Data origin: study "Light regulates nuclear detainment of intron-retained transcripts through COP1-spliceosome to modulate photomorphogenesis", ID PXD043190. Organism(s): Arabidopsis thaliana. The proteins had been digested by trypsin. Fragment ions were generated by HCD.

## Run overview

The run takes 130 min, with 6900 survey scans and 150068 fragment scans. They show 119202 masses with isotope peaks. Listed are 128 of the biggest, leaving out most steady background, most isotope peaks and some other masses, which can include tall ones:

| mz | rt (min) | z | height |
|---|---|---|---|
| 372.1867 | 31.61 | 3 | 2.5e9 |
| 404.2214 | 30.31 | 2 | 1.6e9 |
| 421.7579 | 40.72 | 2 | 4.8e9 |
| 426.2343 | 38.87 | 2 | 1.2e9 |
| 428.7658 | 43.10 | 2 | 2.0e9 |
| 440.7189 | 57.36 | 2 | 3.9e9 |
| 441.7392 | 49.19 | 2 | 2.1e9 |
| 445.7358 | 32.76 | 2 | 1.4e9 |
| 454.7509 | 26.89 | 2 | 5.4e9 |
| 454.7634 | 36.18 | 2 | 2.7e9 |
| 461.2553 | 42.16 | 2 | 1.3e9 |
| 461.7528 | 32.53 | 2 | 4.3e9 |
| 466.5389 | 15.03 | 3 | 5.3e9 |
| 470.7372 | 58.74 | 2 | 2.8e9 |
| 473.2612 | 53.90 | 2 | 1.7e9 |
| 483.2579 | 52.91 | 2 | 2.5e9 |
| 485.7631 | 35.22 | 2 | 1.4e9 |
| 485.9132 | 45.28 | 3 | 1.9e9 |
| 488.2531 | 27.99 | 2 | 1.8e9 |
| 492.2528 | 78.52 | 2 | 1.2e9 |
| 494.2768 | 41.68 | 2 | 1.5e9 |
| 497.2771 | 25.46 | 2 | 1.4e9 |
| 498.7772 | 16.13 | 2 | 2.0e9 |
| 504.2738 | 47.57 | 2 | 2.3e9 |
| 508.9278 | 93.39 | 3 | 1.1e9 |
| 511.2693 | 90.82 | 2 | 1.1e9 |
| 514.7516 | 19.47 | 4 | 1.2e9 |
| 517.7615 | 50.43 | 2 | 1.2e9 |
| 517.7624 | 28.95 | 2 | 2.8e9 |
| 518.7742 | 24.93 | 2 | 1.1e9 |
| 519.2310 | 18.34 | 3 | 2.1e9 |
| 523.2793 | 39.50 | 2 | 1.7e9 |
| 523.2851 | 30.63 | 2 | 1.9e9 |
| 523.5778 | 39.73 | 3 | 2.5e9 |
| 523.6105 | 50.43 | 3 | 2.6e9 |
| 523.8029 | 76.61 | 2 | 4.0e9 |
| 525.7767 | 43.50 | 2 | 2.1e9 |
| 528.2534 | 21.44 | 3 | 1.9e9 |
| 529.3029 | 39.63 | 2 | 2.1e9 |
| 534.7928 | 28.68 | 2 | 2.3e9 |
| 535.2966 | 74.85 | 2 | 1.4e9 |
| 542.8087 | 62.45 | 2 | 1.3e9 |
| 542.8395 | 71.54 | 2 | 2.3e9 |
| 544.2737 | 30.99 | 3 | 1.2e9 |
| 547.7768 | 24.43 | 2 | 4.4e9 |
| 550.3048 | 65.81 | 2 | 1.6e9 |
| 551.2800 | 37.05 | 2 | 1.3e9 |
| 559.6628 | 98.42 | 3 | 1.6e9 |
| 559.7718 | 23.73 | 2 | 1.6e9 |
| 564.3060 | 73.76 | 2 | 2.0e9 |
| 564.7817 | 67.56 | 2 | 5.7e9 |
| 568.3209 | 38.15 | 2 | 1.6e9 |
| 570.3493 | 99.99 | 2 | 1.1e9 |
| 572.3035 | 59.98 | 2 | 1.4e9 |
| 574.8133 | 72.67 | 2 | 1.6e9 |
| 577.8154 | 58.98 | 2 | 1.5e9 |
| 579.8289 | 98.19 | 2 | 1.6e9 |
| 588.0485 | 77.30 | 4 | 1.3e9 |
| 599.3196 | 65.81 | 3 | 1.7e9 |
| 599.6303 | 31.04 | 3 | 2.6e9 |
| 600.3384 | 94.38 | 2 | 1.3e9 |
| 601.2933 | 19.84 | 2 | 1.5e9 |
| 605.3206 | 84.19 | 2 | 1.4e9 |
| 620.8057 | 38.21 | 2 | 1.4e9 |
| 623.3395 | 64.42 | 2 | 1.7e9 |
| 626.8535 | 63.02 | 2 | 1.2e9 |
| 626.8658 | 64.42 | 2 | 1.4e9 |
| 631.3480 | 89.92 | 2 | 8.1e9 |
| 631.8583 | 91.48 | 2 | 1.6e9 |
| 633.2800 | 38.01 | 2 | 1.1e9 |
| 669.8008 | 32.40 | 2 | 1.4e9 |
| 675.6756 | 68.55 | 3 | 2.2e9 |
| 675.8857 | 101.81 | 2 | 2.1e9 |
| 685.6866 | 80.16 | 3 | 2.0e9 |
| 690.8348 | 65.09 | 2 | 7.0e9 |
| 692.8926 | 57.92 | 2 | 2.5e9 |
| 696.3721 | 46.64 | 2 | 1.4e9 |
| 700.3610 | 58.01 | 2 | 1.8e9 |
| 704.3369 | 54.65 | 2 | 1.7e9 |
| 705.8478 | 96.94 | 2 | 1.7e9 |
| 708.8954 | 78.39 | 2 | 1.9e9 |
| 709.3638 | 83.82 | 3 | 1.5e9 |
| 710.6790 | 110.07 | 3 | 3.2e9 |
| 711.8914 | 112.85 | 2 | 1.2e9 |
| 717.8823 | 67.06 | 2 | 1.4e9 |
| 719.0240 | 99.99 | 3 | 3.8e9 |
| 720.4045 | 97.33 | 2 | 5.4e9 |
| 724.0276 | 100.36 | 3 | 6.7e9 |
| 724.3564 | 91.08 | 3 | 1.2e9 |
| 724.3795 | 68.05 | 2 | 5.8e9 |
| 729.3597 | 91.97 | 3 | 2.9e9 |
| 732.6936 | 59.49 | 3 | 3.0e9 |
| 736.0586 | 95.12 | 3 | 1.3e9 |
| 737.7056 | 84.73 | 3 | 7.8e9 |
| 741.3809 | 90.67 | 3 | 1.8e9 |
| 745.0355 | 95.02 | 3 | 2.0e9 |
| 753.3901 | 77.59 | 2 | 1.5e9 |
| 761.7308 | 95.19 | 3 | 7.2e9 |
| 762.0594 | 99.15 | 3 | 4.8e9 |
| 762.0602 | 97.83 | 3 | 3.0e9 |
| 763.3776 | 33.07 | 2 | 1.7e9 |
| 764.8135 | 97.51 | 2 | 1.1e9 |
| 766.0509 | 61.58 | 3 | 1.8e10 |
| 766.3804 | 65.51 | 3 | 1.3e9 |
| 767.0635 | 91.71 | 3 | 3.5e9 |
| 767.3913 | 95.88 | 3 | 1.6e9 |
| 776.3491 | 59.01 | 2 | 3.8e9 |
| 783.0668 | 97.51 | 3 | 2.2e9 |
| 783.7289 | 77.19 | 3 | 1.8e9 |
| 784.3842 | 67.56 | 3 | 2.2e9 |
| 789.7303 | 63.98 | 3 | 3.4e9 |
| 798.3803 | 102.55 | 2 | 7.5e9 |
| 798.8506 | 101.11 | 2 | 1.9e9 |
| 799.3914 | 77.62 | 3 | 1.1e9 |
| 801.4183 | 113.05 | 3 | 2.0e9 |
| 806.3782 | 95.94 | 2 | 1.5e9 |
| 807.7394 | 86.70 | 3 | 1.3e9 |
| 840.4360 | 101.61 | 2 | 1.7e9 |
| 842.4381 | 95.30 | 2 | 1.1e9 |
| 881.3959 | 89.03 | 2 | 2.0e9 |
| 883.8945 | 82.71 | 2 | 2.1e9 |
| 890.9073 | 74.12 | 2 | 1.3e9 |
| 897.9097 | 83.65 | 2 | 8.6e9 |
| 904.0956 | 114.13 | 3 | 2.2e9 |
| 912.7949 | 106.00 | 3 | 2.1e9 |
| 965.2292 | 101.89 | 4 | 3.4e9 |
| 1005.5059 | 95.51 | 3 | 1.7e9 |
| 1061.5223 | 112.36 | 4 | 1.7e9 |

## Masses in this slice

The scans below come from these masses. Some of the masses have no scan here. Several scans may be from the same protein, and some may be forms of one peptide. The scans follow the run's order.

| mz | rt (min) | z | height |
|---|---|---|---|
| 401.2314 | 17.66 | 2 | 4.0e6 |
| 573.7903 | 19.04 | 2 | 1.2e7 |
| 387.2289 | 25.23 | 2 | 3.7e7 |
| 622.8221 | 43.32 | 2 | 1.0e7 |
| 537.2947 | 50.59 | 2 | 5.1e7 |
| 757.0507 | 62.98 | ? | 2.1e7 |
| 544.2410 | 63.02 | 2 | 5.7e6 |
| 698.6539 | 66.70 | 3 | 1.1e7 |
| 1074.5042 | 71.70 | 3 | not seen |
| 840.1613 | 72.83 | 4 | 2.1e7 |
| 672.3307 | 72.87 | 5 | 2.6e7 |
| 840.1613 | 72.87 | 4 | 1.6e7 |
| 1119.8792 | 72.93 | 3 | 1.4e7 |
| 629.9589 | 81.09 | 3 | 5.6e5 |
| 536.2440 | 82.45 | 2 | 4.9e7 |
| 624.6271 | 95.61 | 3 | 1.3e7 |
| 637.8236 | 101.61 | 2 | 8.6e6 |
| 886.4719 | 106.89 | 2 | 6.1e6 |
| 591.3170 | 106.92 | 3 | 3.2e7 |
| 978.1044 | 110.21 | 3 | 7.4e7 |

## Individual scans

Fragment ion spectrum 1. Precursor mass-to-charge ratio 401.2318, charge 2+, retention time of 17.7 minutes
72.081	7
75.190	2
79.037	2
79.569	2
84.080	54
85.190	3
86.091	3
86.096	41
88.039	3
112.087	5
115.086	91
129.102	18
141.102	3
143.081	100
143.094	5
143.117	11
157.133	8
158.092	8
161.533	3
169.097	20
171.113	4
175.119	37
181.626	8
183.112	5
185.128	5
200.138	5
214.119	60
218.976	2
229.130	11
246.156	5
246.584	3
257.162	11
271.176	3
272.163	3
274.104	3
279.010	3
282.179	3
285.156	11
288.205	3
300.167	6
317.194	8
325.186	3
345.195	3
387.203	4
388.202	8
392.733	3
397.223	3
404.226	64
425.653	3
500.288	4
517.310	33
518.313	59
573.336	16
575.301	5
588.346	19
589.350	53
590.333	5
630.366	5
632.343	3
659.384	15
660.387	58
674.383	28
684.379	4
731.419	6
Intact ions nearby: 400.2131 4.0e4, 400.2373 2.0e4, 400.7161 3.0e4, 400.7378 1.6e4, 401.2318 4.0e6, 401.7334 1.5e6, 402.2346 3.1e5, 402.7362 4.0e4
Matches:
* AAAAISAAR [0.99]
Protein: Protein LIKE EARLY STARVATION, chloroplastic (LESV, Q5EAH9)
Peak assignments: 86.096 = Imm-L/I, 112.087 = Imm-R-NH3, 115.086 = a2, 143.081 = b2, 157.133 = internal AI-CO, 158.092 = y1-NH3, 175.119 = y1, 185.128 = internal AI, 214.119 = b3, 229.130 = y2-NH3, 246.156 = y2, 257.162 = a4, 272.163 = internal AIS, 285.156 = b4, 300.167 = y3-NH3, 317.194 = y3, 387.203 = y4-NH3, 404.226 = y4, 500.288 = y5-NH3, 517.310 = y5, 588.346 = y6, 659.384 = y7

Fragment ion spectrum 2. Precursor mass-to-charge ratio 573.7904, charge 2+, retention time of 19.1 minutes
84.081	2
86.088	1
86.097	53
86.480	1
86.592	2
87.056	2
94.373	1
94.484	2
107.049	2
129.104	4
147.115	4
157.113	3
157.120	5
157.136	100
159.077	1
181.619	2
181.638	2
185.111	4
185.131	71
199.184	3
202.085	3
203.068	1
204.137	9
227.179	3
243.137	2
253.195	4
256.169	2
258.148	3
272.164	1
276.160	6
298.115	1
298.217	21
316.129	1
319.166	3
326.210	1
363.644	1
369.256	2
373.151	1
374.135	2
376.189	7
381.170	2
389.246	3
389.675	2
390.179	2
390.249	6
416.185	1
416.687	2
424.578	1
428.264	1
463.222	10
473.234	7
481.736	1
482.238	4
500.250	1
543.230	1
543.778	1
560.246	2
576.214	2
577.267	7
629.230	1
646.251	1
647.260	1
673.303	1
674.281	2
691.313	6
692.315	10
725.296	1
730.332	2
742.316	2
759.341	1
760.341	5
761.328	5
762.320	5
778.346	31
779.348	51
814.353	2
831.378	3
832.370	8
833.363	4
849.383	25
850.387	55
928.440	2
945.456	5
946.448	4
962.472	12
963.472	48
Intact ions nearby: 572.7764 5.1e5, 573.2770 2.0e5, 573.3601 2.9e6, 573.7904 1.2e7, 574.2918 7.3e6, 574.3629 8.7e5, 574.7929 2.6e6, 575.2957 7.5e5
Matches:
* AILASNNSGDGK [0.99]
Protein: Protein LIKE EARLY STARVATION, chloroplastic (LESV, Q5EAH9)
Peak assignments: 84.081 = Imm-K-NH3, 86.097 = Imm-L/I, 87.056 = Imm-N, 129.104 = y1-H2O, 147.115 = y1, 157.136 = a2, 159.077 = internal AS, 185.131 = b2, 199.184 = internal IL-CO, 202.085 = internal SN, 204.137 = y2, 227.179 = internal IL, 272.164 = internal LAS, 298.217 = b3, 316.129 = internal SNN, 319.166 = y3, 369.256 = b4, 373.151 = internal NNSG, 374.135 = internal NSGD, 376.189 = y4, 389.675 = y8^2, 416.185 = y9-H2O^2, 416.687 = y9-NH3^2, 463.222 = y5, 481.736 = y10^2, 560.246 = y6-NH3, 577.267 = y6, 673.303 = y7-H2O, 674.281 = y7-NH3, 691.313 = y7, 760.341 = y8-H2O, 778.346 = y8, 831.378 = y9-H2O, 849.383 = y9, 962.472 = y10

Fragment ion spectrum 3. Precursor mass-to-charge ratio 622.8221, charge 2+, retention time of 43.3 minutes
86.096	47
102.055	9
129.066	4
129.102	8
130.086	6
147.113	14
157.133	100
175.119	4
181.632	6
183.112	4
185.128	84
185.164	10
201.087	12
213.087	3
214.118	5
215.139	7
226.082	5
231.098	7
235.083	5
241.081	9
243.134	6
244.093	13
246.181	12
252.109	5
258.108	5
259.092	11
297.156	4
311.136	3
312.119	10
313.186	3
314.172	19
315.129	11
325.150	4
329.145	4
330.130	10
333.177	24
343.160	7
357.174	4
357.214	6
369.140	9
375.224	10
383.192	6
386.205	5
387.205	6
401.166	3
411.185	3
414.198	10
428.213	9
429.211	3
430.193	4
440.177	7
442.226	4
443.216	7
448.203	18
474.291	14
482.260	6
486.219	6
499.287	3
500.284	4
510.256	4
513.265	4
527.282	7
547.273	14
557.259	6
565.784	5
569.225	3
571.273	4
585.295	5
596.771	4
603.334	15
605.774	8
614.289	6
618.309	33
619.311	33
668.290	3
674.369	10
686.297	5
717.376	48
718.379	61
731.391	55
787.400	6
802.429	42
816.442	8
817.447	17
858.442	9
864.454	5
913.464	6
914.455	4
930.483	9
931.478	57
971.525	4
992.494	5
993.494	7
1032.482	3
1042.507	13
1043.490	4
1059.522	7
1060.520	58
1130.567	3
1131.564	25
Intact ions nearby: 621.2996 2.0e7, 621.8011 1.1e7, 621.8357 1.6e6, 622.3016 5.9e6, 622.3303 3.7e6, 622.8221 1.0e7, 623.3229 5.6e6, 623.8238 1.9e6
Matches:
* IAEN(deam)VVAVDGEK [0.95]
Protein: Protein LIKE EARLY STARVATION, chloroplastic (LESV, Q5EAH9)
Peak assignments: 86.096 = Imm-L/I, 102.055 = Imm-E, 129.102 = y1-H2O, 130.086 = y1-NH3, 147.113 = y1, 157.133 = a2, 185.128 = b2, 201.087 = internal AE, 314.172 = b3, 333.177 = y3, 343.160 = internal AVDG, 401.166 = internal VDGE, 411.185 = b4-H2O, 430.193 = y4-H2O, 443.216 = internal EN(deam)VV, 448.203 = y4, 510.256 = b5-H2O, 547.273 = y5, 618.309 = y6, 717.376 = y7, 816.442 = y8, 913.464 = y9-H2O, 914.455 = y9-NH3, 931.478 = y9, 1042.507 = y10-H2O, 1043.490 = y10-NH3, 1060.520 = y10, 1131.564 = y11

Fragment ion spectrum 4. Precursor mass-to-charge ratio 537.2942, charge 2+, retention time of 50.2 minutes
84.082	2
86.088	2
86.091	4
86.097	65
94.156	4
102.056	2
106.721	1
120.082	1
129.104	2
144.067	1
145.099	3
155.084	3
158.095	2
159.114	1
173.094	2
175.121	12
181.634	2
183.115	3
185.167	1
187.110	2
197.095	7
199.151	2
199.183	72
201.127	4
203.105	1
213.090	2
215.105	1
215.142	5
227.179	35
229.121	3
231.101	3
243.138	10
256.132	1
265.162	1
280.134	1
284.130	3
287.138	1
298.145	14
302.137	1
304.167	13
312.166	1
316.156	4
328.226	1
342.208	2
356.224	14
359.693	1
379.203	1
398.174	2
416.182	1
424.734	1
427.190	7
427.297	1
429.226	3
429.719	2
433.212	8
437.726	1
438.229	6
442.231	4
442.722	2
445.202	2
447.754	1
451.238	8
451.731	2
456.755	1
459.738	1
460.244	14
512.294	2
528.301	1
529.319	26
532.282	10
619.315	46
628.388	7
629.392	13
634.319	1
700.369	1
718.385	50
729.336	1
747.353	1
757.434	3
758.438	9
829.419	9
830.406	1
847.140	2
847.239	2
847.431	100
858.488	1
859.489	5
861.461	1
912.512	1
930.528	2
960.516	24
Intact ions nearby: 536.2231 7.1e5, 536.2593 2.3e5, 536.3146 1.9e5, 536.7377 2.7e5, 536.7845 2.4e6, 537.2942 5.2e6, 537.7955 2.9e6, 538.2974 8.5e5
Matches:
* ILEVSVEER [0.99]
Protein: Protein LIKE EARLY STARVATION, chloroplastic (LESV, Q5EAH9)
Peak assignments: 86.097 = Imm-L/I, 102.056 = Imm-E, 158.095 = y1-NH3, 159.114 = internal VS-CO, 175.121 = y1, 187.110 = internal VS, 199.183 = a2, 201.127 = internal EV-CO, 215.142 = internal LE-CO, 227.179 = b2, 229.121 = internal EV, 243.138 = internal LE, 287.138 = y2-NH3, 298.145 = internal EVS-H2O, 304.167 = y2, 316.156 = internal EVS, 328.226 = a3, 342.208 = internal LEV, 356.224 = b3, 359.693 = y6^2, 416.182 = y3-NH3, 433.212 = y3, 445.202 = internal SVEE, 528.301 = precursor-H2O^2, 532.282 = y4, 619.315 = y5, 700.369 = y6-H2O, 718.385 = y6, 829.419 = y7-H2O, 830.406 = y7-NH3, 847.431 = y7, 960.516 = y8

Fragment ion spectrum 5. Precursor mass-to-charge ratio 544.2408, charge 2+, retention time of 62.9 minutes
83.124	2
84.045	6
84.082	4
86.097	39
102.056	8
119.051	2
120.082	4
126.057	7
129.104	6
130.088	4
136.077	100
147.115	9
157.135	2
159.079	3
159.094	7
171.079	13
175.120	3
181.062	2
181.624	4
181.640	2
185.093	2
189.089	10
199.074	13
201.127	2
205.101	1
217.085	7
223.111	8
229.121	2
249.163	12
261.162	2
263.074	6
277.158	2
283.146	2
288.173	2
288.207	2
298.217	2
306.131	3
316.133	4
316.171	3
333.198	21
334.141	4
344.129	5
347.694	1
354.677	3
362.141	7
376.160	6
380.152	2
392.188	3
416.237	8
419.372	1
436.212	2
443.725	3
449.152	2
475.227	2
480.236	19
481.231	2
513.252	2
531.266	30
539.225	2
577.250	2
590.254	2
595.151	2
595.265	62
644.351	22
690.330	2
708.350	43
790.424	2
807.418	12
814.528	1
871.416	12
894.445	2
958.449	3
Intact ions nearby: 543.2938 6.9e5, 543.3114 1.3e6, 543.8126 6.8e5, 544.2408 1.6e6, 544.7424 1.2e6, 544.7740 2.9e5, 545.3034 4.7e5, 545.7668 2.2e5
Matches:
* ESYLDM(ox)WK [0.99]
Protein: Protein LIKE EARLY STARVATION, chloroplastic (LESV, Q5EAH9)
Peak assignments: 84.045 = Imm-E-H2O, 84.082 = Imm-K-NH3, 86.097 = Imm-L/I, 102.056 = a1, 129.104 = y1-H2O, 130.088 = y1-NH3, 136.077 = Imm-Y, 147.115 = y1, 159.094 = Imm-W, 189.089 = a2, 199.074 = b2-H2O, 201.127 = internal LD-CO, 217.085 = b2, 229.121 = internal LD, 249.163 = internal YL-CO, 263.074 = internal DM(ox), 277.158 = internal YL, 316.171 = y2-NH3, 333.198 = y2, 354.677 = y5^2, 362.141 = b3-H2O, 376.160 = internal LDM(ox), 380.152 = b3, 392.188 = internal YLD, 416.237 = y3-CH4SO, 436.212 = y6^2, 475.227 = b4-H2O, 480.236 = y3, 531.266 = y4-CH4SO, 539.225 = internal YLDM(ox), 577.250 = y4-H2O, 590.254 = b5-H2O, 595.265 = y4, 644.351 = y5-CH4SO, 708.350 = y5, 807.418 = y6-CH4SO, 871.416 = y6, 894.445 = y7-CH4SO, 958.449 = y7

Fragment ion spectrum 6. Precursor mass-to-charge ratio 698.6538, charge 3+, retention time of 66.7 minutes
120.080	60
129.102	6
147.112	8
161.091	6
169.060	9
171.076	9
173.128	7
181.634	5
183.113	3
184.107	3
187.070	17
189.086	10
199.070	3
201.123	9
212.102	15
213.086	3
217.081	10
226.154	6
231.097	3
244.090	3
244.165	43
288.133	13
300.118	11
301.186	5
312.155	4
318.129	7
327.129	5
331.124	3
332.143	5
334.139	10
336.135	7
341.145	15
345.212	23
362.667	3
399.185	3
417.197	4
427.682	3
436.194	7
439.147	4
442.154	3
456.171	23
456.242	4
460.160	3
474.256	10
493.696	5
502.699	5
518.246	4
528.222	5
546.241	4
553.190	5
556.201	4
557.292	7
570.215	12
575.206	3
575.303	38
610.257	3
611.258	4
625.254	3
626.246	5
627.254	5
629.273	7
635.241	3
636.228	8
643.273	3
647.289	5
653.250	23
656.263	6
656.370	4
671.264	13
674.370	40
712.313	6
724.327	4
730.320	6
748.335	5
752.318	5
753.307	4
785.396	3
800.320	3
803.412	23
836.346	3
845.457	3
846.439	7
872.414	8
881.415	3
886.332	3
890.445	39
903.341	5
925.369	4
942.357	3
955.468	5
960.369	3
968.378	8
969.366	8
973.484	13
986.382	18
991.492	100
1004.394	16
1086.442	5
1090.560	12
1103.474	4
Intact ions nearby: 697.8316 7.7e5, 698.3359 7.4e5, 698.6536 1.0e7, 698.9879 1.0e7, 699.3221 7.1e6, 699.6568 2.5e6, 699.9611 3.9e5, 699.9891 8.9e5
Matches:
* EGFPNEDNTVTSEVTETPK [0.99]
Protein: Protein LIKE EARLY STARVATION, chloroplastic (LESV, Q5EAH9)
Peak assignments: 120.080 = Imm-F, 129.102 = y1-H2O, 147.112 = y1, 161.091 = internal TS-CO, 169.060 = b2-H2O, 171.076 = internal TS-H2O, 173.128 = internal TV-CO, 183.113 = internal TV-H2O, 184.107 = internal PN-CO, 187.070 = b2, 189.086 = internal TS, 199.070 = internal SE-H2O, 201.123 = internal TV, 212.102 = internal PN, 213.086 = internal TE-H2O, 217.081 = internal SE, 226.154 = y2-H2O, 231.097 = internal TE, 244.090 = internal NE, 244.165 = y2, 300.118 = internal TSE-H2O, 318.129 = internal TSE, 331.124 = internal DNT, 332.143 = internal TET, 334.139 = b3, 341.145 = internal PNE, 345.212 = y3, 417.197 = internal VTSE, 456.171 = internal PNED, 456.242 = y4-H2O, 474.256 = y4, 557.292 = y5-H2O, 570.215 = internal PNEDN, 575.303 = y5, 656.263 = b6-H2O, 671.264 = internal PNEDNT, 674.370 = y6, 785.396 = y7-H2O, 803.412 = y7, 890.445 = y8, 903.341 = b8, 973.484 = y9-H2O, 986.382 = b9-H2O, 991.492 = y9, 1004.394 = b9, 1086.442 = b10-NH3, 1090.560 = y10

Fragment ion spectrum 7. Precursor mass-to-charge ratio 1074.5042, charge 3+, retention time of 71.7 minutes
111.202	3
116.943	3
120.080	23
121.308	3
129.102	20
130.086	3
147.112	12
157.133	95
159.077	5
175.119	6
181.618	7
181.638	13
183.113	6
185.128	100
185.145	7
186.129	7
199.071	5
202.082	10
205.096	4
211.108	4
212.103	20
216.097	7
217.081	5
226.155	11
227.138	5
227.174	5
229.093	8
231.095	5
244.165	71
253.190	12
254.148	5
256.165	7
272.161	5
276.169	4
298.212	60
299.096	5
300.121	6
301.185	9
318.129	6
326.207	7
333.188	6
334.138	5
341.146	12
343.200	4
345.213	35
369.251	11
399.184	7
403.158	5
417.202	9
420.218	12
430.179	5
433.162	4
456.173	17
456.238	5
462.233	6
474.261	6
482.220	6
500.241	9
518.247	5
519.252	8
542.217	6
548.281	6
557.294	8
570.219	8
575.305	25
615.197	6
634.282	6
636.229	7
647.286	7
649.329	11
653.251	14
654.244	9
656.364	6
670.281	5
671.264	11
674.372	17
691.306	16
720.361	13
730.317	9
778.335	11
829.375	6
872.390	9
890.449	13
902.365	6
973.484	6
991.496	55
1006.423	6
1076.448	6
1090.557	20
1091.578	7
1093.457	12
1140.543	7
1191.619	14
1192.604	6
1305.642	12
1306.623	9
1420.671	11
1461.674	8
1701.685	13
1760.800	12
Compared with scan 6, this peptide measures about 1127.55 Da heavier. The peaks in common include scan 6's y2, y3, y4, y5, y6, y8, y9 and y10. Moved by the same mass: that scan's b3 to 1461.674 (b15 here).
Matches:
* AILASNNSGDGKEGFPNEDNTVTSEVTETPK [0.99]
Protein: Protein LIKE EARLY STARVATION, chloroplastic (LESV, Q5EAH9)
Peak assignments: 120.080 = Imm-F, 129.102 = y1-H2O, 130.086 = y1-NH3, 147.112 = y1, 157.133 = a2, 159.077 = internal AS, 185.128 = b2, 199.071 = internal SE-H2O, 202.082 = internal SN, 205.096 = internal GF, 212.103 = internal PN, 216.097 = internal NT, 217.081 = internal SE, 226.155 = y2-H2O, 227.138 = y2-NH3, 227.174 = internal IL, 229.093 = internal NN, 231.095 = internal TE, 244.165 = y2, 254.148 = internal LAS-H2O, 272.161 = internal LAS, 298.212 = b3, 300.121 = internal TSE-H2O, 318.129 = internal TSE, 334.138 = internal EGF, 341.146 = internal PNE, 345.213 = y3, 369.251 = b4, 403.158 = internal SNNS, 456.173 = internal PNED, 456.238 = y4-H2O, 462.233 = internal KEGF, 474.261 = y4, 557.294 = y5-H2O, 570.219 = internal PNEDN, 575.305 = y5, 656.364 = y6-H2O, 671.264 = internal PNEDNT, 674.372 = y6, 872.390 = y16-NH3^2, 890.449 = y8, 973.484 = y9-H2O, 991.496 = y9, 1090.557 = y10, 1191.619 = y11, 1305.642 = y12, 1420.671 = y13, 1461.674 = b15, 1760.800 = y16

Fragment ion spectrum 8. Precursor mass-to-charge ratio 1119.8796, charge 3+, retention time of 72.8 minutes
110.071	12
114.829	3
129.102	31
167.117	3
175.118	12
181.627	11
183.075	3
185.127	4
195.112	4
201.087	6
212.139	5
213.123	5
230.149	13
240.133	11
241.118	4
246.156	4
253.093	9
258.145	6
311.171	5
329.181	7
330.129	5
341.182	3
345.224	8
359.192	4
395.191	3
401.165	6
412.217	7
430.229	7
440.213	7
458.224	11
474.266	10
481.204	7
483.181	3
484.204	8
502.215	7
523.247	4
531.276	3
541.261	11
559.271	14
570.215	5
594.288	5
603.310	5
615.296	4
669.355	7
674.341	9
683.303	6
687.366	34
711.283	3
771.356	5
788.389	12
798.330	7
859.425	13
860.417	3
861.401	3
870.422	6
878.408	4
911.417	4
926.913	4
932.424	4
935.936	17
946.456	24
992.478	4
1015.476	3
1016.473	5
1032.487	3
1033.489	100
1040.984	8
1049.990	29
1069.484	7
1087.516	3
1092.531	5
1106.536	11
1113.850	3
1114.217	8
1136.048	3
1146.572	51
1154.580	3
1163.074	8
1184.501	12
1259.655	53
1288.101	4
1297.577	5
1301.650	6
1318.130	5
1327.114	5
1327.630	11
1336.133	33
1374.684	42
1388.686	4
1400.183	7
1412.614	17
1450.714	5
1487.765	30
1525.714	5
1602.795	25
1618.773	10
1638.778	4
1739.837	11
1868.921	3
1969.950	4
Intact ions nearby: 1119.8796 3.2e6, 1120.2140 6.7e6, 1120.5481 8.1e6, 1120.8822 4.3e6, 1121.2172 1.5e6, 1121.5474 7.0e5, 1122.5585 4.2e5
Matches:
* KEAETKPSSETLSTEHDLDLISSANAEEVAR [0.99]
Protein: Protein LIKE EARLY STARVATION, chloroplastic (LESV, Q5EAH9)
Peak assignments: 110.071 = Imm-H, 175.118 = y1, 183.075 = internal EA-H2O, 201.087 = internal EA, 230.149 = a2, 240.133 = b2-H2O, 241.118 = b2-NH3, 246.156 = y2, 253.093 = internal HD, 258.145 = b2, 311.171 = b3-H2O, 329.181 = b3, 330.129 = internal EAE, 341.182 = internal ETK-H2O, 345.224 = y3, 359.192 = internal ETK, 401.165 = internal PSSE, 430.229 = a4, 440.213 = b4-H2O, 458.224 = b4, 474.266 = y4, 481.204 = internal HDLD, 483.181 = internal TEHD, 502.215 = internal PSSET, 531.276 = a5, 541.261 = b5-H2O, 559.271 = b5, 603.310 = y5, 615.296 = internal PSSETL, 669.355 = b6-H2O, 674.341 = y6, 687.366 = b6, 771.356 = y7-NH3, 788.389 = y7, 859.425 = y8, 870.422 = y16^2, 935.936 = b17^2, 946.456 = y9, 992.478 = b18^2, 1015.476 = y10-H2O, 1033.489 = y10, 1040.984 = b19-H2O^2, 1049.990 = b19^2, 1087.516 = b10, 1106.536 = b20^2, 1136.048 = y21^2, 1146.572 = y11, 1163.074 = b21^2, 1259.655 = y12, 1301.650 = b12, 1327.630 = y25-NH3^2, 1336.133 = y25^2, 1374.684 = y13, 1388.686 = b13, 1400.183 = y26^2, 1450.714 = y27^2, 1487.765 = y14, 1602.795 = y15, 1618.773 = b15, 1739.837 = y16, 1969.950 = y18

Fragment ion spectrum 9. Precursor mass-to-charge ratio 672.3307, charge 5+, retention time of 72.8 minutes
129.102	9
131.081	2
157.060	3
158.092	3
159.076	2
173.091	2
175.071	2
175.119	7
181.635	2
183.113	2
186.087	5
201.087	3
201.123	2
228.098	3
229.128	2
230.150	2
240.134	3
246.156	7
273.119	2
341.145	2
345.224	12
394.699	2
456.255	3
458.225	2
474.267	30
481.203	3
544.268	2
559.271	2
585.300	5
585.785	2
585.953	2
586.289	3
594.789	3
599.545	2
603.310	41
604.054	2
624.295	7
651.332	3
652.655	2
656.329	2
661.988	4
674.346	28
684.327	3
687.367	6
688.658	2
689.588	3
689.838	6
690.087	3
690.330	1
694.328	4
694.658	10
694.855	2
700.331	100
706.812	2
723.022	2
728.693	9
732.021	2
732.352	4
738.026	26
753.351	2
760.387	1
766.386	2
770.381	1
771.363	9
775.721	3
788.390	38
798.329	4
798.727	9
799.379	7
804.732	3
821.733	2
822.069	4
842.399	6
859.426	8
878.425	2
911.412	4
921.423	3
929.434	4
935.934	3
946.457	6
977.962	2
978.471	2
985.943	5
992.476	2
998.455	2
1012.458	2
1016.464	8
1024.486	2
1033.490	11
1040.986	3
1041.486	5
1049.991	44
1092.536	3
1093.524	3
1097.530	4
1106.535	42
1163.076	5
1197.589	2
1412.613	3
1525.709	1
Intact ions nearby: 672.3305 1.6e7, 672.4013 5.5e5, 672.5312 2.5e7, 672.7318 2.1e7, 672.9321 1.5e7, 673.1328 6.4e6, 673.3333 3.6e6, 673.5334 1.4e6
The same neutral mass as scan 8, at another charge and at about the same time. The peaks in common include scan 8's y3, y4, y5, y6, y7, y8, y9 and y10.
Matches:
* KEAETKPSSETLSTEHDLDLISSANAEEVAR [0.99]
Protein: Protein LIKE EARLY STARVATION, chloroplastic (LESV, Q5EAH9)
Peak assignments: 131.081 = internal SA-CO, 157.060 = internal SS-H2O, 158.092 = y1-NH3, 159.076 = internal SA, 173.091 = internal EA-CO, 175.071 = internal SS, 175.119 = y1, 183.113 = internal LS-H2O, 186.087 = internal AN, 201.087 = internal EA, 201.123 = internal LS, 229.128 = y2-NH3, 230.150 = a2, 240.134 = b2-H2O, 246.156 = y2, 273.119 = internal SAN, 345.224 = y3, 394.699 = y7^2, 456.255 = y4-H2O, 458.225 = b4, 474.267 = y4, 481.203 = internal HDLD, 544.268 = b10^2, 559.271 = b5, 585.300 = y5-H2O, 585.785 = b11-H2O^2, 585.953 = b16^3, 594.789 = b11^2, 603.310 = y5, 624.295 = b17^3, 651.332 = b12^2, 661.988 = b18^3, 674.346 = y6, 687.367 = b6, 694.855 = b13^2, 700.331 = b19^3, 738.026 = b20^3, 770.381 = y7-H2O, 771.363 = y7-NH3, 775.721 = b21^3, 788.390 = y7, 804.732 = b22^3, 842.399 = y8-NH3, 859.426 = y8, 878.425 = b16^2, 929.434 = y9-NH3, 935.934 = b17^2, 946.457 = y9, 992.476 = b18^2, 1016.464 = y10-NH3, 1033.490 = y10, 1040.986 = b19-H2O^2, 1041.486 = b19-NH3^2, 1049.991 = b19^2, 1097.530 = b20-H2O^2, 1106.535 = b20^2, 1163.076 = b21^2, 1197.589 = b22-H2O^2

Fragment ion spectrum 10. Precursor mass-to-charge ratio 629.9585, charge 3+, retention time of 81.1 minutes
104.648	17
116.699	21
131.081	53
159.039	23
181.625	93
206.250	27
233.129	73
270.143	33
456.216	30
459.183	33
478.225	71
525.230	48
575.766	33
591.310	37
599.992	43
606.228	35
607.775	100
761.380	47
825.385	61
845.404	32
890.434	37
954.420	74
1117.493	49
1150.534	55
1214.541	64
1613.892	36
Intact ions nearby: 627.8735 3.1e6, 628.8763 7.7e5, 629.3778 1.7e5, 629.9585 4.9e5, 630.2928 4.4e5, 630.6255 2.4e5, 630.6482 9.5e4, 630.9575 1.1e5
Matches:
* SADSLSIPYESM(ox)LSSER [0.90]
Protein: Protein LIKE EARLY STARVATION, chloroplastic (LESV, Q5EAH9)
Peak assignments: 131.081 = a2, 456.216 = b5-H2O, 478.225 = y4, 591.310 = y5, 607.775 = y10^2, 761.380 = y7-CH4SO, 825.385 = y7, 954.420 = y8, 1117.493 = y9, 1150.534 = b11, 1214.541 = y10

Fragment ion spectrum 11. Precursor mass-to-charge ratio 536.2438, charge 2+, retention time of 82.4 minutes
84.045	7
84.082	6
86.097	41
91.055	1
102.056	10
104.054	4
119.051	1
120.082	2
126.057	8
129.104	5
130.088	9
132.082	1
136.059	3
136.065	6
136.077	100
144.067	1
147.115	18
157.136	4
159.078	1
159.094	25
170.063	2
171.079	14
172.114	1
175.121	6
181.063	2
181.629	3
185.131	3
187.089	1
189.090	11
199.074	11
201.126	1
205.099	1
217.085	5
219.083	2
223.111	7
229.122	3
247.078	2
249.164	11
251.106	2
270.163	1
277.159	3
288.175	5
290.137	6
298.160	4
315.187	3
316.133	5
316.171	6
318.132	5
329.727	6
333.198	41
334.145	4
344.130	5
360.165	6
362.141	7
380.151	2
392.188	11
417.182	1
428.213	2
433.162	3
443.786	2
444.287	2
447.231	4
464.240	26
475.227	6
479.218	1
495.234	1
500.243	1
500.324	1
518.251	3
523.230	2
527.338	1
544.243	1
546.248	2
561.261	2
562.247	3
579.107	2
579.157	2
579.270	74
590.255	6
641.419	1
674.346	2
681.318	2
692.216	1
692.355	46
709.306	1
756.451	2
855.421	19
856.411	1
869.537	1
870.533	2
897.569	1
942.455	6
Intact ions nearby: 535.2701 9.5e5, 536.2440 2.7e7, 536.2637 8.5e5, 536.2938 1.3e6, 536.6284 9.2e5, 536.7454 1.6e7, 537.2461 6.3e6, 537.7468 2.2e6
Against scan 5, the neutral mass is about 15.99 Da lighter. The peaks in common include that scan's b2, b3, y1 and y2. Shifted by that mass, divided by the ion's charge: that scan's y3 to 464.240, y4 to 579.270, y5 to 692.355, y6 to 855.421, y6^2 to 428.213.
Matches:
* ESYLDMWK [0.99]
Protein: Protein LIKE EARLY STARVATION, chloroplastic (LESV, Q5EAH9)
Peak assignments: 84.045 = Imm-E-H2O, 84.082 = Imm-K-NH3, 86.097 = Imm-L/I, 102.056 = a1, 104.054 = Imm-M, 129.104 = y1-H2O, 130.088 = y1-NH3, 136.077 = Imm-Y, 147.115 = y1, 159.094 = Imm-W, 189.090 = a2, 199.074 = b2-H2O, 201.126 = internal LD-CO, 217.085 = b2, 219.083 = internal DM-CO, 223.111 = internal SY-CO, 229.122 = internal LD, 247.078 = internal DM, 249.164 = internal YL-CO, 251.106 = internal SY, 277.159 = internal YL, 290.137 = y4^2, 315.187 = y2-H2O, 316.171 = y2-NH3, 318.132 = internal MW, 333.198 = y2, 360.165 = internal LDM, 362.141 = b3-H2O, 380.151 = b3, 392.188 = internal YLD, 428.213 = y6^2, 433.162 = internal DMW, 464.240 = y3, 475.227 = b4-H2O, 479.218 = internal SYLD, 523.230 = internal YLDM, 546.248 = internal LDMW, 561.261 = y4-H2O, 562.247 = y4-NH3, 579.270 = y4, 590.255 = b5-H2O, 674.346 = y5-H2O, 692.355 = y5, 855.421 = y6, 942.455 = y7

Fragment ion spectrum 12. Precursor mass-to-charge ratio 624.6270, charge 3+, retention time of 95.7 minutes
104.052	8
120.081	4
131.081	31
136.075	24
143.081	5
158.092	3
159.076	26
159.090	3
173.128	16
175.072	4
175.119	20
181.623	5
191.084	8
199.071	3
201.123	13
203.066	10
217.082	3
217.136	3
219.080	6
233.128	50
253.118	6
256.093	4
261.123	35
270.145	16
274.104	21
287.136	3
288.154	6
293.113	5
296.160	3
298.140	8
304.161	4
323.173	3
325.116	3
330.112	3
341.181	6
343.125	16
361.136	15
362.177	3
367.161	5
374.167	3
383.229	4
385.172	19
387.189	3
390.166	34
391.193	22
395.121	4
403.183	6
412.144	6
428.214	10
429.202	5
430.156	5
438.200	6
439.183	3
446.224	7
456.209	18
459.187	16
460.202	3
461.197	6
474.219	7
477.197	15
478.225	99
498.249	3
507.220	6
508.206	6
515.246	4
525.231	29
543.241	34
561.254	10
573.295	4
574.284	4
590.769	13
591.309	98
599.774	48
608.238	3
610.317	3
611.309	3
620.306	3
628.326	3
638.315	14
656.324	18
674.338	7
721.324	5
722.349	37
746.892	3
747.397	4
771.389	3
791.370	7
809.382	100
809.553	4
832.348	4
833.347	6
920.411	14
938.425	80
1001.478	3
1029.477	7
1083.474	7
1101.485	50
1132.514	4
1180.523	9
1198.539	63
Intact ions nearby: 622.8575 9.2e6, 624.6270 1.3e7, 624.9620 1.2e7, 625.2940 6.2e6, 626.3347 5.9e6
Against scan 10, this peptide measures about 15.99 Da lighter. Shared peaks include that scan's y4 and y5. Shifted by that mass, divided by the ion's charge: that scan's y7 to 809.382, y8 to 938.425, y9 to 1101.485, y10 to 1198.539, y10^2 to 599.774.
Matches:
* SADSLSIPYESMLSSER [0.99]
Protein: Protein LIKE EARLY STARVATION, chloroplastic (LESV, Q5EAH9)
Peak assignments: 104.052 = Imm-M, 131.081 = a2, 136.075 = Imm-Y, 158.092 = y1-NH3, 159.076 = b2, 173.128 = internal SL-CO, 175.072 = internal SS, 175.119 = y1, 191.084 = internal SM-CO, 199.071 = internal ES-H2O, 201.123 = internal SL, 203.066 = internal DS, 217.082 = internal ES, 219.080 = internal SM, 233.128 = internal PY-CO, 256.093 = b3-H2O, 261.123 = internal PY, 270.145 = internal SLS-H2O, 274.104 = b3, 287.136 = y2-NH3, 288.154 = internal SLS, 293.113 = internal YE, 296.160 = y5^2, 304.161 = y2, 343.125 = b4-H2O, 361.136 = b4, 374.167 = y3-NH3, 387.189 = internal ADSL, 390.166 = internal PYE, 391.193 = y3, 403.183 = internal DSLS, 446.224 = a5, 456.209 = b5-H2O, 461.197 = y4-NH3, 474.219 = b5, 477.197 = internal PYES, 478.225 = y4, 543.241 = b6-H2O, 561.254 = b6, 573.295 = y5-H2O, 574.284 = y5-NH3, 590.769 = y10-H2O^2, 591.309 = y5, 599.774 = y10^2, 608.238 = internal PYESM, 674.338 = b7, 721.324 = internal PYESML, 722.349 = y6, 771.389 = b8, 791.370 = y7-H2O, 809.382 = y7, 920.411 = y8-H2O, 938.425 = y8, 1083.474 = y9-H2O, 1101.485 = y9, 1132.514 = b11-H2O, 1180.523 = y10-H2O, 1198.539 = y10

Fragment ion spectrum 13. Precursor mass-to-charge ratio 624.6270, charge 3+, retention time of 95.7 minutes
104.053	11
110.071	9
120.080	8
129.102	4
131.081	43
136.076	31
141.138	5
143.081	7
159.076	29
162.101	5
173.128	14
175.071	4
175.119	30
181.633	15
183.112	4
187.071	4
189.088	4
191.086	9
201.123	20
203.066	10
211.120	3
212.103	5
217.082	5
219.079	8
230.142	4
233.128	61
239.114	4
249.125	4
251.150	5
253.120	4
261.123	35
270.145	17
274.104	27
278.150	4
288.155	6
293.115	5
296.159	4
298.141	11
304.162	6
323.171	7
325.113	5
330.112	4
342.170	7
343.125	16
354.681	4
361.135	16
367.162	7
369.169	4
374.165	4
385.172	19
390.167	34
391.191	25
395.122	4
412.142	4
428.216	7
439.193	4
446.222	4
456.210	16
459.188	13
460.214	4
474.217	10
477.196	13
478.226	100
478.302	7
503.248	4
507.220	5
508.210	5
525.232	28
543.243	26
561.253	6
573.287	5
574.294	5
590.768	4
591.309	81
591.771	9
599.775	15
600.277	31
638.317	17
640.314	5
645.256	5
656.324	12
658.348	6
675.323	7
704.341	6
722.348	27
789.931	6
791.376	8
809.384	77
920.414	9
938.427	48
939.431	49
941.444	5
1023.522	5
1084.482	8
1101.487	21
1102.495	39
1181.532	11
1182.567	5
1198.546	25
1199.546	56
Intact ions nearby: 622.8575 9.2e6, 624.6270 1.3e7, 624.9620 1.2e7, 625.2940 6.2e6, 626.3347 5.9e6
Same precursor as scan 12 and at about the same time. Shared peaks include that scan's y5, y5^2, y6, y7, y8, y9, y10 and y10^2.
Matches:
* SADSLSIPYESMLSSER [0.99]
Protein: Protein LIKE EARLY STARVATION, chloroplastic (LESV, Q5EAH9)
Peak assignments: 104.053 = Imm-M, 131.081 = a2, 136.076 = Imm-Y, 159.076 = b2, 173.128 = internal SL-CO, 175.071 = internal SS, 175.119 = y1, 183.112 = internal SL-H2O, 187.071 = internal AD, 189.088 = internal ES-CO, 191.086 = internal SM-CO, 201.123 = internal SL, 203.066 = internal DS, 217.082 = internal ES, 219.079 = internal SM, 233.128 = internal PY-CO, 261.123 = internal PY, 270.145 = internal SLS-H2O, 274.104 = b3, 288.155 = internal SLS, 293.115 = internal YE, 296.159 = y5^2, 304.162 = y2, 343.125 = b4-H2O, 361.135 = b4, 374.165 = y3-NH3, 390.167 = internal PYE, 391.191 = y3, 446.222 = a5, 456.210 = b5-H2O, 460.214 = y4-H2O, 474.217 = b5, 477.196 = internal PYES, 478.226 = y4, 503.248 = internal IPYE, 543.243 = b6-H2O, 561.253 = b6, 590.768 = y10-H2O^2, 591.309 = y5, 599.775 = y10^2, 656.324 = y11^2, 704.341 = y6-H2O, 722.348 = y6, 791.376 = y7-H2O, 809.384 = y7, 920.414 = y8-H2O, 938.427 = y8, 939.431 = y8 isotope, 1101.487 = y9, 1198.546 = y10

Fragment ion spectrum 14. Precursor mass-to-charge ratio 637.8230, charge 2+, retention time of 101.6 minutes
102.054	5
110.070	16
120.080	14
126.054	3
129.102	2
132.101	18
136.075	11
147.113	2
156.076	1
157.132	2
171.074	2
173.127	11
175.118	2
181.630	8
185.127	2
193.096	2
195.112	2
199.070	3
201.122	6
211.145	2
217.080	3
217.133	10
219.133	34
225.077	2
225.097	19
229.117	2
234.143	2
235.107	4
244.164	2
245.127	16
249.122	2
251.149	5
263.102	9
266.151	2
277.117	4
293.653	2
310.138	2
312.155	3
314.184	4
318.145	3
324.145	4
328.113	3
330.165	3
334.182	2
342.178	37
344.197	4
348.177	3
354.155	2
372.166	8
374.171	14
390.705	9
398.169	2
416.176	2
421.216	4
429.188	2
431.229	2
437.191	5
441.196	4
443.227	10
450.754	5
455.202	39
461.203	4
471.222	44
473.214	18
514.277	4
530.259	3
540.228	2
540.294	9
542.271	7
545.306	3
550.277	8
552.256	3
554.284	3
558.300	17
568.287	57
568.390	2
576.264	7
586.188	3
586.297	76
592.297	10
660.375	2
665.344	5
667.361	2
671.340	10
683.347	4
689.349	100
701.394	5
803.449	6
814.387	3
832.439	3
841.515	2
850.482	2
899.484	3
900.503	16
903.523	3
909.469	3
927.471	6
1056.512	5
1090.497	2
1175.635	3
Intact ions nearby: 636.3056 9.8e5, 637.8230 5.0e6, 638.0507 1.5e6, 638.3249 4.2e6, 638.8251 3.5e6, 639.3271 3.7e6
Matches:
* HSFTIPPFESL [0.99]
Protein: Protein LIKE EARLY STARVATION, chloroplastic (LESV, Q5EAH9)
Peak assignments: 102.054 = Imm-E, 110.070 = Imm-H, 120.080 = Imm-F, 132.101 = y1, 195.112 = internal PP, 199.070 = internal ES-H2O, 201.122 = y2-H2O, 211.145 = internal IP, 217.080 = internal ES, 217.133 = internal PF-CO, 219.133 = y2, 225.097 = b2, 235.107 = internal SF, 245.127 = internal PF, 249.122 = internal FT, 277.117 = internal FE, 293.653 = b5^2, 330.165 = y3-H2O, 342.178 = b6^2, 348.177 = y3, 354.155 = b3-H2O, 372.166 = b3, 374.171 = internal PFE, 390.705 = b7^2, 455.202 = b4-H2O, 461.203 = internal PFES, 471.222 = internal PPFE, 473.214 = b4, 558.300 = a5, 568.287 = b5-H2O, 586.297 = b5, 592.297 = y5, 665.344 = b6-H2O, 671.340 = y6-H2O, 683.347 = b6, 689.349 = y6, 927.471 = b8, 1056.512 = b9

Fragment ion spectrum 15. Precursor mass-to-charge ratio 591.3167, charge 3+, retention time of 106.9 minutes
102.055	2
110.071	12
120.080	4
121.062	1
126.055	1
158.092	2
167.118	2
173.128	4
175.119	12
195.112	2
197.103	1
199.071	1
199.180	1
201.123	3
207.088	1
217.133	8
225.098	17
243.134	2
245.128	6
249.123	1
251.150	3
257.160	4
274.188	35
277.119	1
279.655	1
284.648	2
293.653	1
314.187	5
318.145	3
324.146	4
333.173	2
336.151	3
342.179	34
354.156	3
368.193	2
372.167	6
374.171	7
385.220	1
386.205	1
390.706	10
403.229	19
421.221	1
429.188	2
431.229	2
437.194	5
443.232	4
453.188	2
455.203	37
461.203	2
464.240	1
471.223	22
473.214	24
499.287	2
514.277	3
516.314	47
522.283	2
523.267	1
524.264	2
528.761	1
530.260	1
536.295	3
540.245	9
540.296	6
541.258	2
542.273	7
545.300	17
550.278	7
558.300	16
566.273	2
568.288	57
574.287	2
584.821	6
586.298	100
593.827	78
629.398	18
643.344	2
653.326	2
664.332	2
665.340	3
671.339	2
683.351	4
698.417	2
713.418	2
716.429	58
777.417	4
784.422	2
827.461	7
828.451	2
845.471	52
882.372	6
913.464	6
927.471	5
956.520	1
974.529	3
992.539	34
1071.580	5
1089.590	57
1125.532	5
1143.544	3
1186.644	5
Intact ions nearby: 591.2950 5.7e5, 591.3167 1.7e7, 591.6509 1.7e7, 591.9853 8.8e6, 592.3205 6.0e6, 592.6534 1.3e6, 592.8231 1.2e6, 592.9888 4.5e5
Against scan 14, this peptide measures about 497.30 Da heavier. The peaks in common include that scan's b3, b4, b5, b5^2, b6, b6^2, b7^2 and b8. Moved by the same mass: scan 14's y1 to 629.398 (y5 here), y2 to 716.429 (y6 here), y3 to 845.471 (y7 here), y5 to 1089.590 (y9 here), y6 to 1186.644 (y10 here).
Matches:
* HSFTIPPFESLIEVR [0.99]
Protein: Protein LIKE EARLY STARVATION, chloroplastic (LESV, Q5EAH9)
Peak assignments: 102.055 = Imm-E, 110.071 = Imm-H, 120.080 = Imm-F, 158.092 = y1-NH3, 167.118 = internal PP-CO, 173.128 = internal SL-CO, 175.119 = y1, 195.112 = internal PP, 197.103 = a2, 201.123 = internal SL, 207.088 = b2-H2O, 217.133 = internal PF-CO, 225.098 = b2, 243.134 = internal IE, 245.128 = internal PF, 249.123 = internal FT, 257.160 = y2-NH3, 274.188 = y2, 277.119 = internal FE, 284.648 = b5-H2O^2, 293.653 = b5^2, 333.173 = b6-H2O^2, 342.179 = b6^2, 354.156 = b3-H2O, 372.167 = b3, 374.171 = internal PFE, 385.220 = y3-H2O, 386.205 = y3-NH3, 390.706 = b7^2, 403.229 = y3, 455.203 = b4-H2O, 461.203 = internal PFES, 464.240 = b8^2, 471.223 = internal PPFE, 473.214 = b4, 499.287 = y4-NH3, 516.314 = y4, 528.761 = b9^2, 536.295 = y9-H2O^2, 545.300 = y9^2, 558.300 = a5, 568.288 = b5-H2O, 574.287 = internal PFESL, 584.821 = y10-H2O^2, 586.298 = b5, 593.827 = y10^2, 629.398 = y5, 665.340 = b6-H2O, 671.339 = internal PPFESL, 683.351 = b6, 698.417 = y6-H2O, 716.429 = y6, 827.461 = y7-H2O, 828.451 = y7-NH3, 845.471 = y7, 927.471 = b8, 974.529 = y8-H2O, 992.539 = y8, 1071.580 = y9-H2O, 1089.590 = y9, 1125.532 = b10-H2O, 1143.544 = b10, 1186.644 = y10

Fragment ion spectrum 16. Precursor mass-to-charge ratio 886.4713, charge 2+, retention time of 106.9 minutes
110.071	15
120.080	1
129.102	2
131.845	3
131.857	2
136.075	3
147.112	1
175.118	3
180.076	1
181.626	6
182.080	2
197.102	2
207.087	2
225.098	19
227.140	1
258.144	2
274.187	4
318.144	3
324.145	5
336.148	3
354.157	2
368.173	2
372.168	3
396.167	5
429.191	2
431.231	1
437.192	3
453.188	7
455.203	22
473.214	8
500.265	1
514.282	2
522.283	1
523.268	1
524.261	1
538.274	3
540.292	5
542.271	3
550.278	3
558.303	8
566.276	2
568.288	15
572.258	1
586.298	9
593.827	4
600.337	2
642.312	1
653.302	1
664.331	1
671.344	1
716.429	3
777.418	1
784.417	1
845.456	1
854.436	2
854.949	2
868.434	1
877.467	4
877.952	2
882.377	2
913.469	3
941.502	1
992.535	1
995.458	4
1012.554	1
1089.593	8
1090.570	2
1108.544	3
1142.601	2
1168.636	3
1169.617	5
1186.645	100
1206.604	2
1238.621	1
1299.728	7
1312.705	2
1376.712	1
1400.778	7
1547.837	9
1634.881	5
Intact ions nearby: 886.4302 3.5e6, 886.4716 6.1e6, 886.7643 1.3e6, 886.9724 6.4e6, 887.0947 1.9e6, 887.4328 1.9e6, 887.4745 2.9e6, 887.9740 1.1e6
Same neutral mass as scan 15, at another charge and at about the same time. Recurring here: scan 15's b5, y1, y2, y6, y8, y9, y10 and y10^2.
Matches:
* HSFTIPPFESLIEVR [0.99]
Protein: Protein LIKE EARLY STARVATION, chloroplastic (LESV, Q5EAH9)
Peak assignments: 110.071 = Imm-H, 120.080 = Imm-F, 175.118 = y1, 197.102 = a2, 207.087 = b2-H2O, 225.098 = b2, 274.187 = y2, 354.157 = b3-H2O, 372.168 = b3, 455.203 = b4-H2O, 473.214 = b4, 558.303 = a5, 568.288 = b5-H2O, 586.298 = b5, 593.827 = y10^2, 716.429 = y6, 877.467 = precursor-H2O^2, 877.952 = precursor-NH3^2, 992.535 = y8, 1089.593 = y9, 1168.636 = y10-H2O, 1169.617 = y10-NH3, 1186.645 = y10, 1238.621 = b11-H2O, 1299.728 = y11, 1400.778 = y12, 1547.837 = y13, 1634.881 = y14

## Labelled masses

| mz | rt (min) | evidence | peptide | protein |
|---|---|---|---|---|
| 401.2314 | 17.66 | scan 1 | AAAAISAAR | LESV |
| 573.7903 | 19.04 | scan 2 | AILASNNSGDGK | LESV |
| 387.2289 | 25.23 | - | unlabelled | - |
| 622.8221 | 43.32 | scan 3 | IAEN(deam)VVAVDGEK | LESV |
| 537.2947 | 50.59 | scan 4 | ILEVSVEER | LESV |
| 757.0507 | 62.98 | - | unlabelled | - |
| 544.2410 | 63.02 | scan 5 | ESYLDM(ox)WK | LESV |
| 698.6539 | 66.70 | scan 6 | EGFPNEDNTVTSEVTETPK | LESV |
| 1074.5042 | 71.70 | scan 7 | AILASNNSGDGKEGFPNEDNTVTSEVTETPK | LESV |
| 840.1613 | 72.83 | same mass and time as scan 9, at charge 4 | KEAETKPSSETLSTEHDLDLISSANAEEVAR | LESV |
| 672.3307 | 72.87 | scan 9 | KEAETKPSSETLSTEHDLDLISSANAEEVAR | LESV |
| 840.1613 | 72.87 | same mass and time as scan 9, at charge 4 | KEAETKPSSETLSTEHDLDLISSANAEEVAR | LESV |
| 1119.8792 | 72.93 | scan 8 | KEAETKPSSETLSTEHDLDLISSANAEEVAR | LESV |
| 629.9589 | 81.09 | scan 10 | SADSLSIPYESM(ox)LSSER | LESV |
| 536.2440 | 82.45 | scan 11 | ESYLDMWK | LESV |
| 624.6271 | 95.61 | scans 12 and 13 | SADSLSIPYESMLSSER | LESV |
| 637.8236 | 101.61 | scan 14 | HSFTIPPFESL | LESV |
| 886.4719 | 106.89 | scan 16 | HSFTIPPFESLIEVR | LESV |
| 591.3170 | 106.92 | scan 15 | HSFTIPPFESLIEVR | LESV |
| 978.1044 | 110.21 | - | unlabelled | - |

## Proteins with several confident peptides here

- Scans 1, 2, 3, 4, 5, 6, 7, 8, 9, 10, 11, 12, 13, 14, 15 and 16: 11 peptides of Protein LIKE EARLY STARVATION, chloroplastic (LESV, Q5EAH9). These scans cover residues 63-70, 85-96, 112-120, 132-171 and 237-299 of its 578 residues.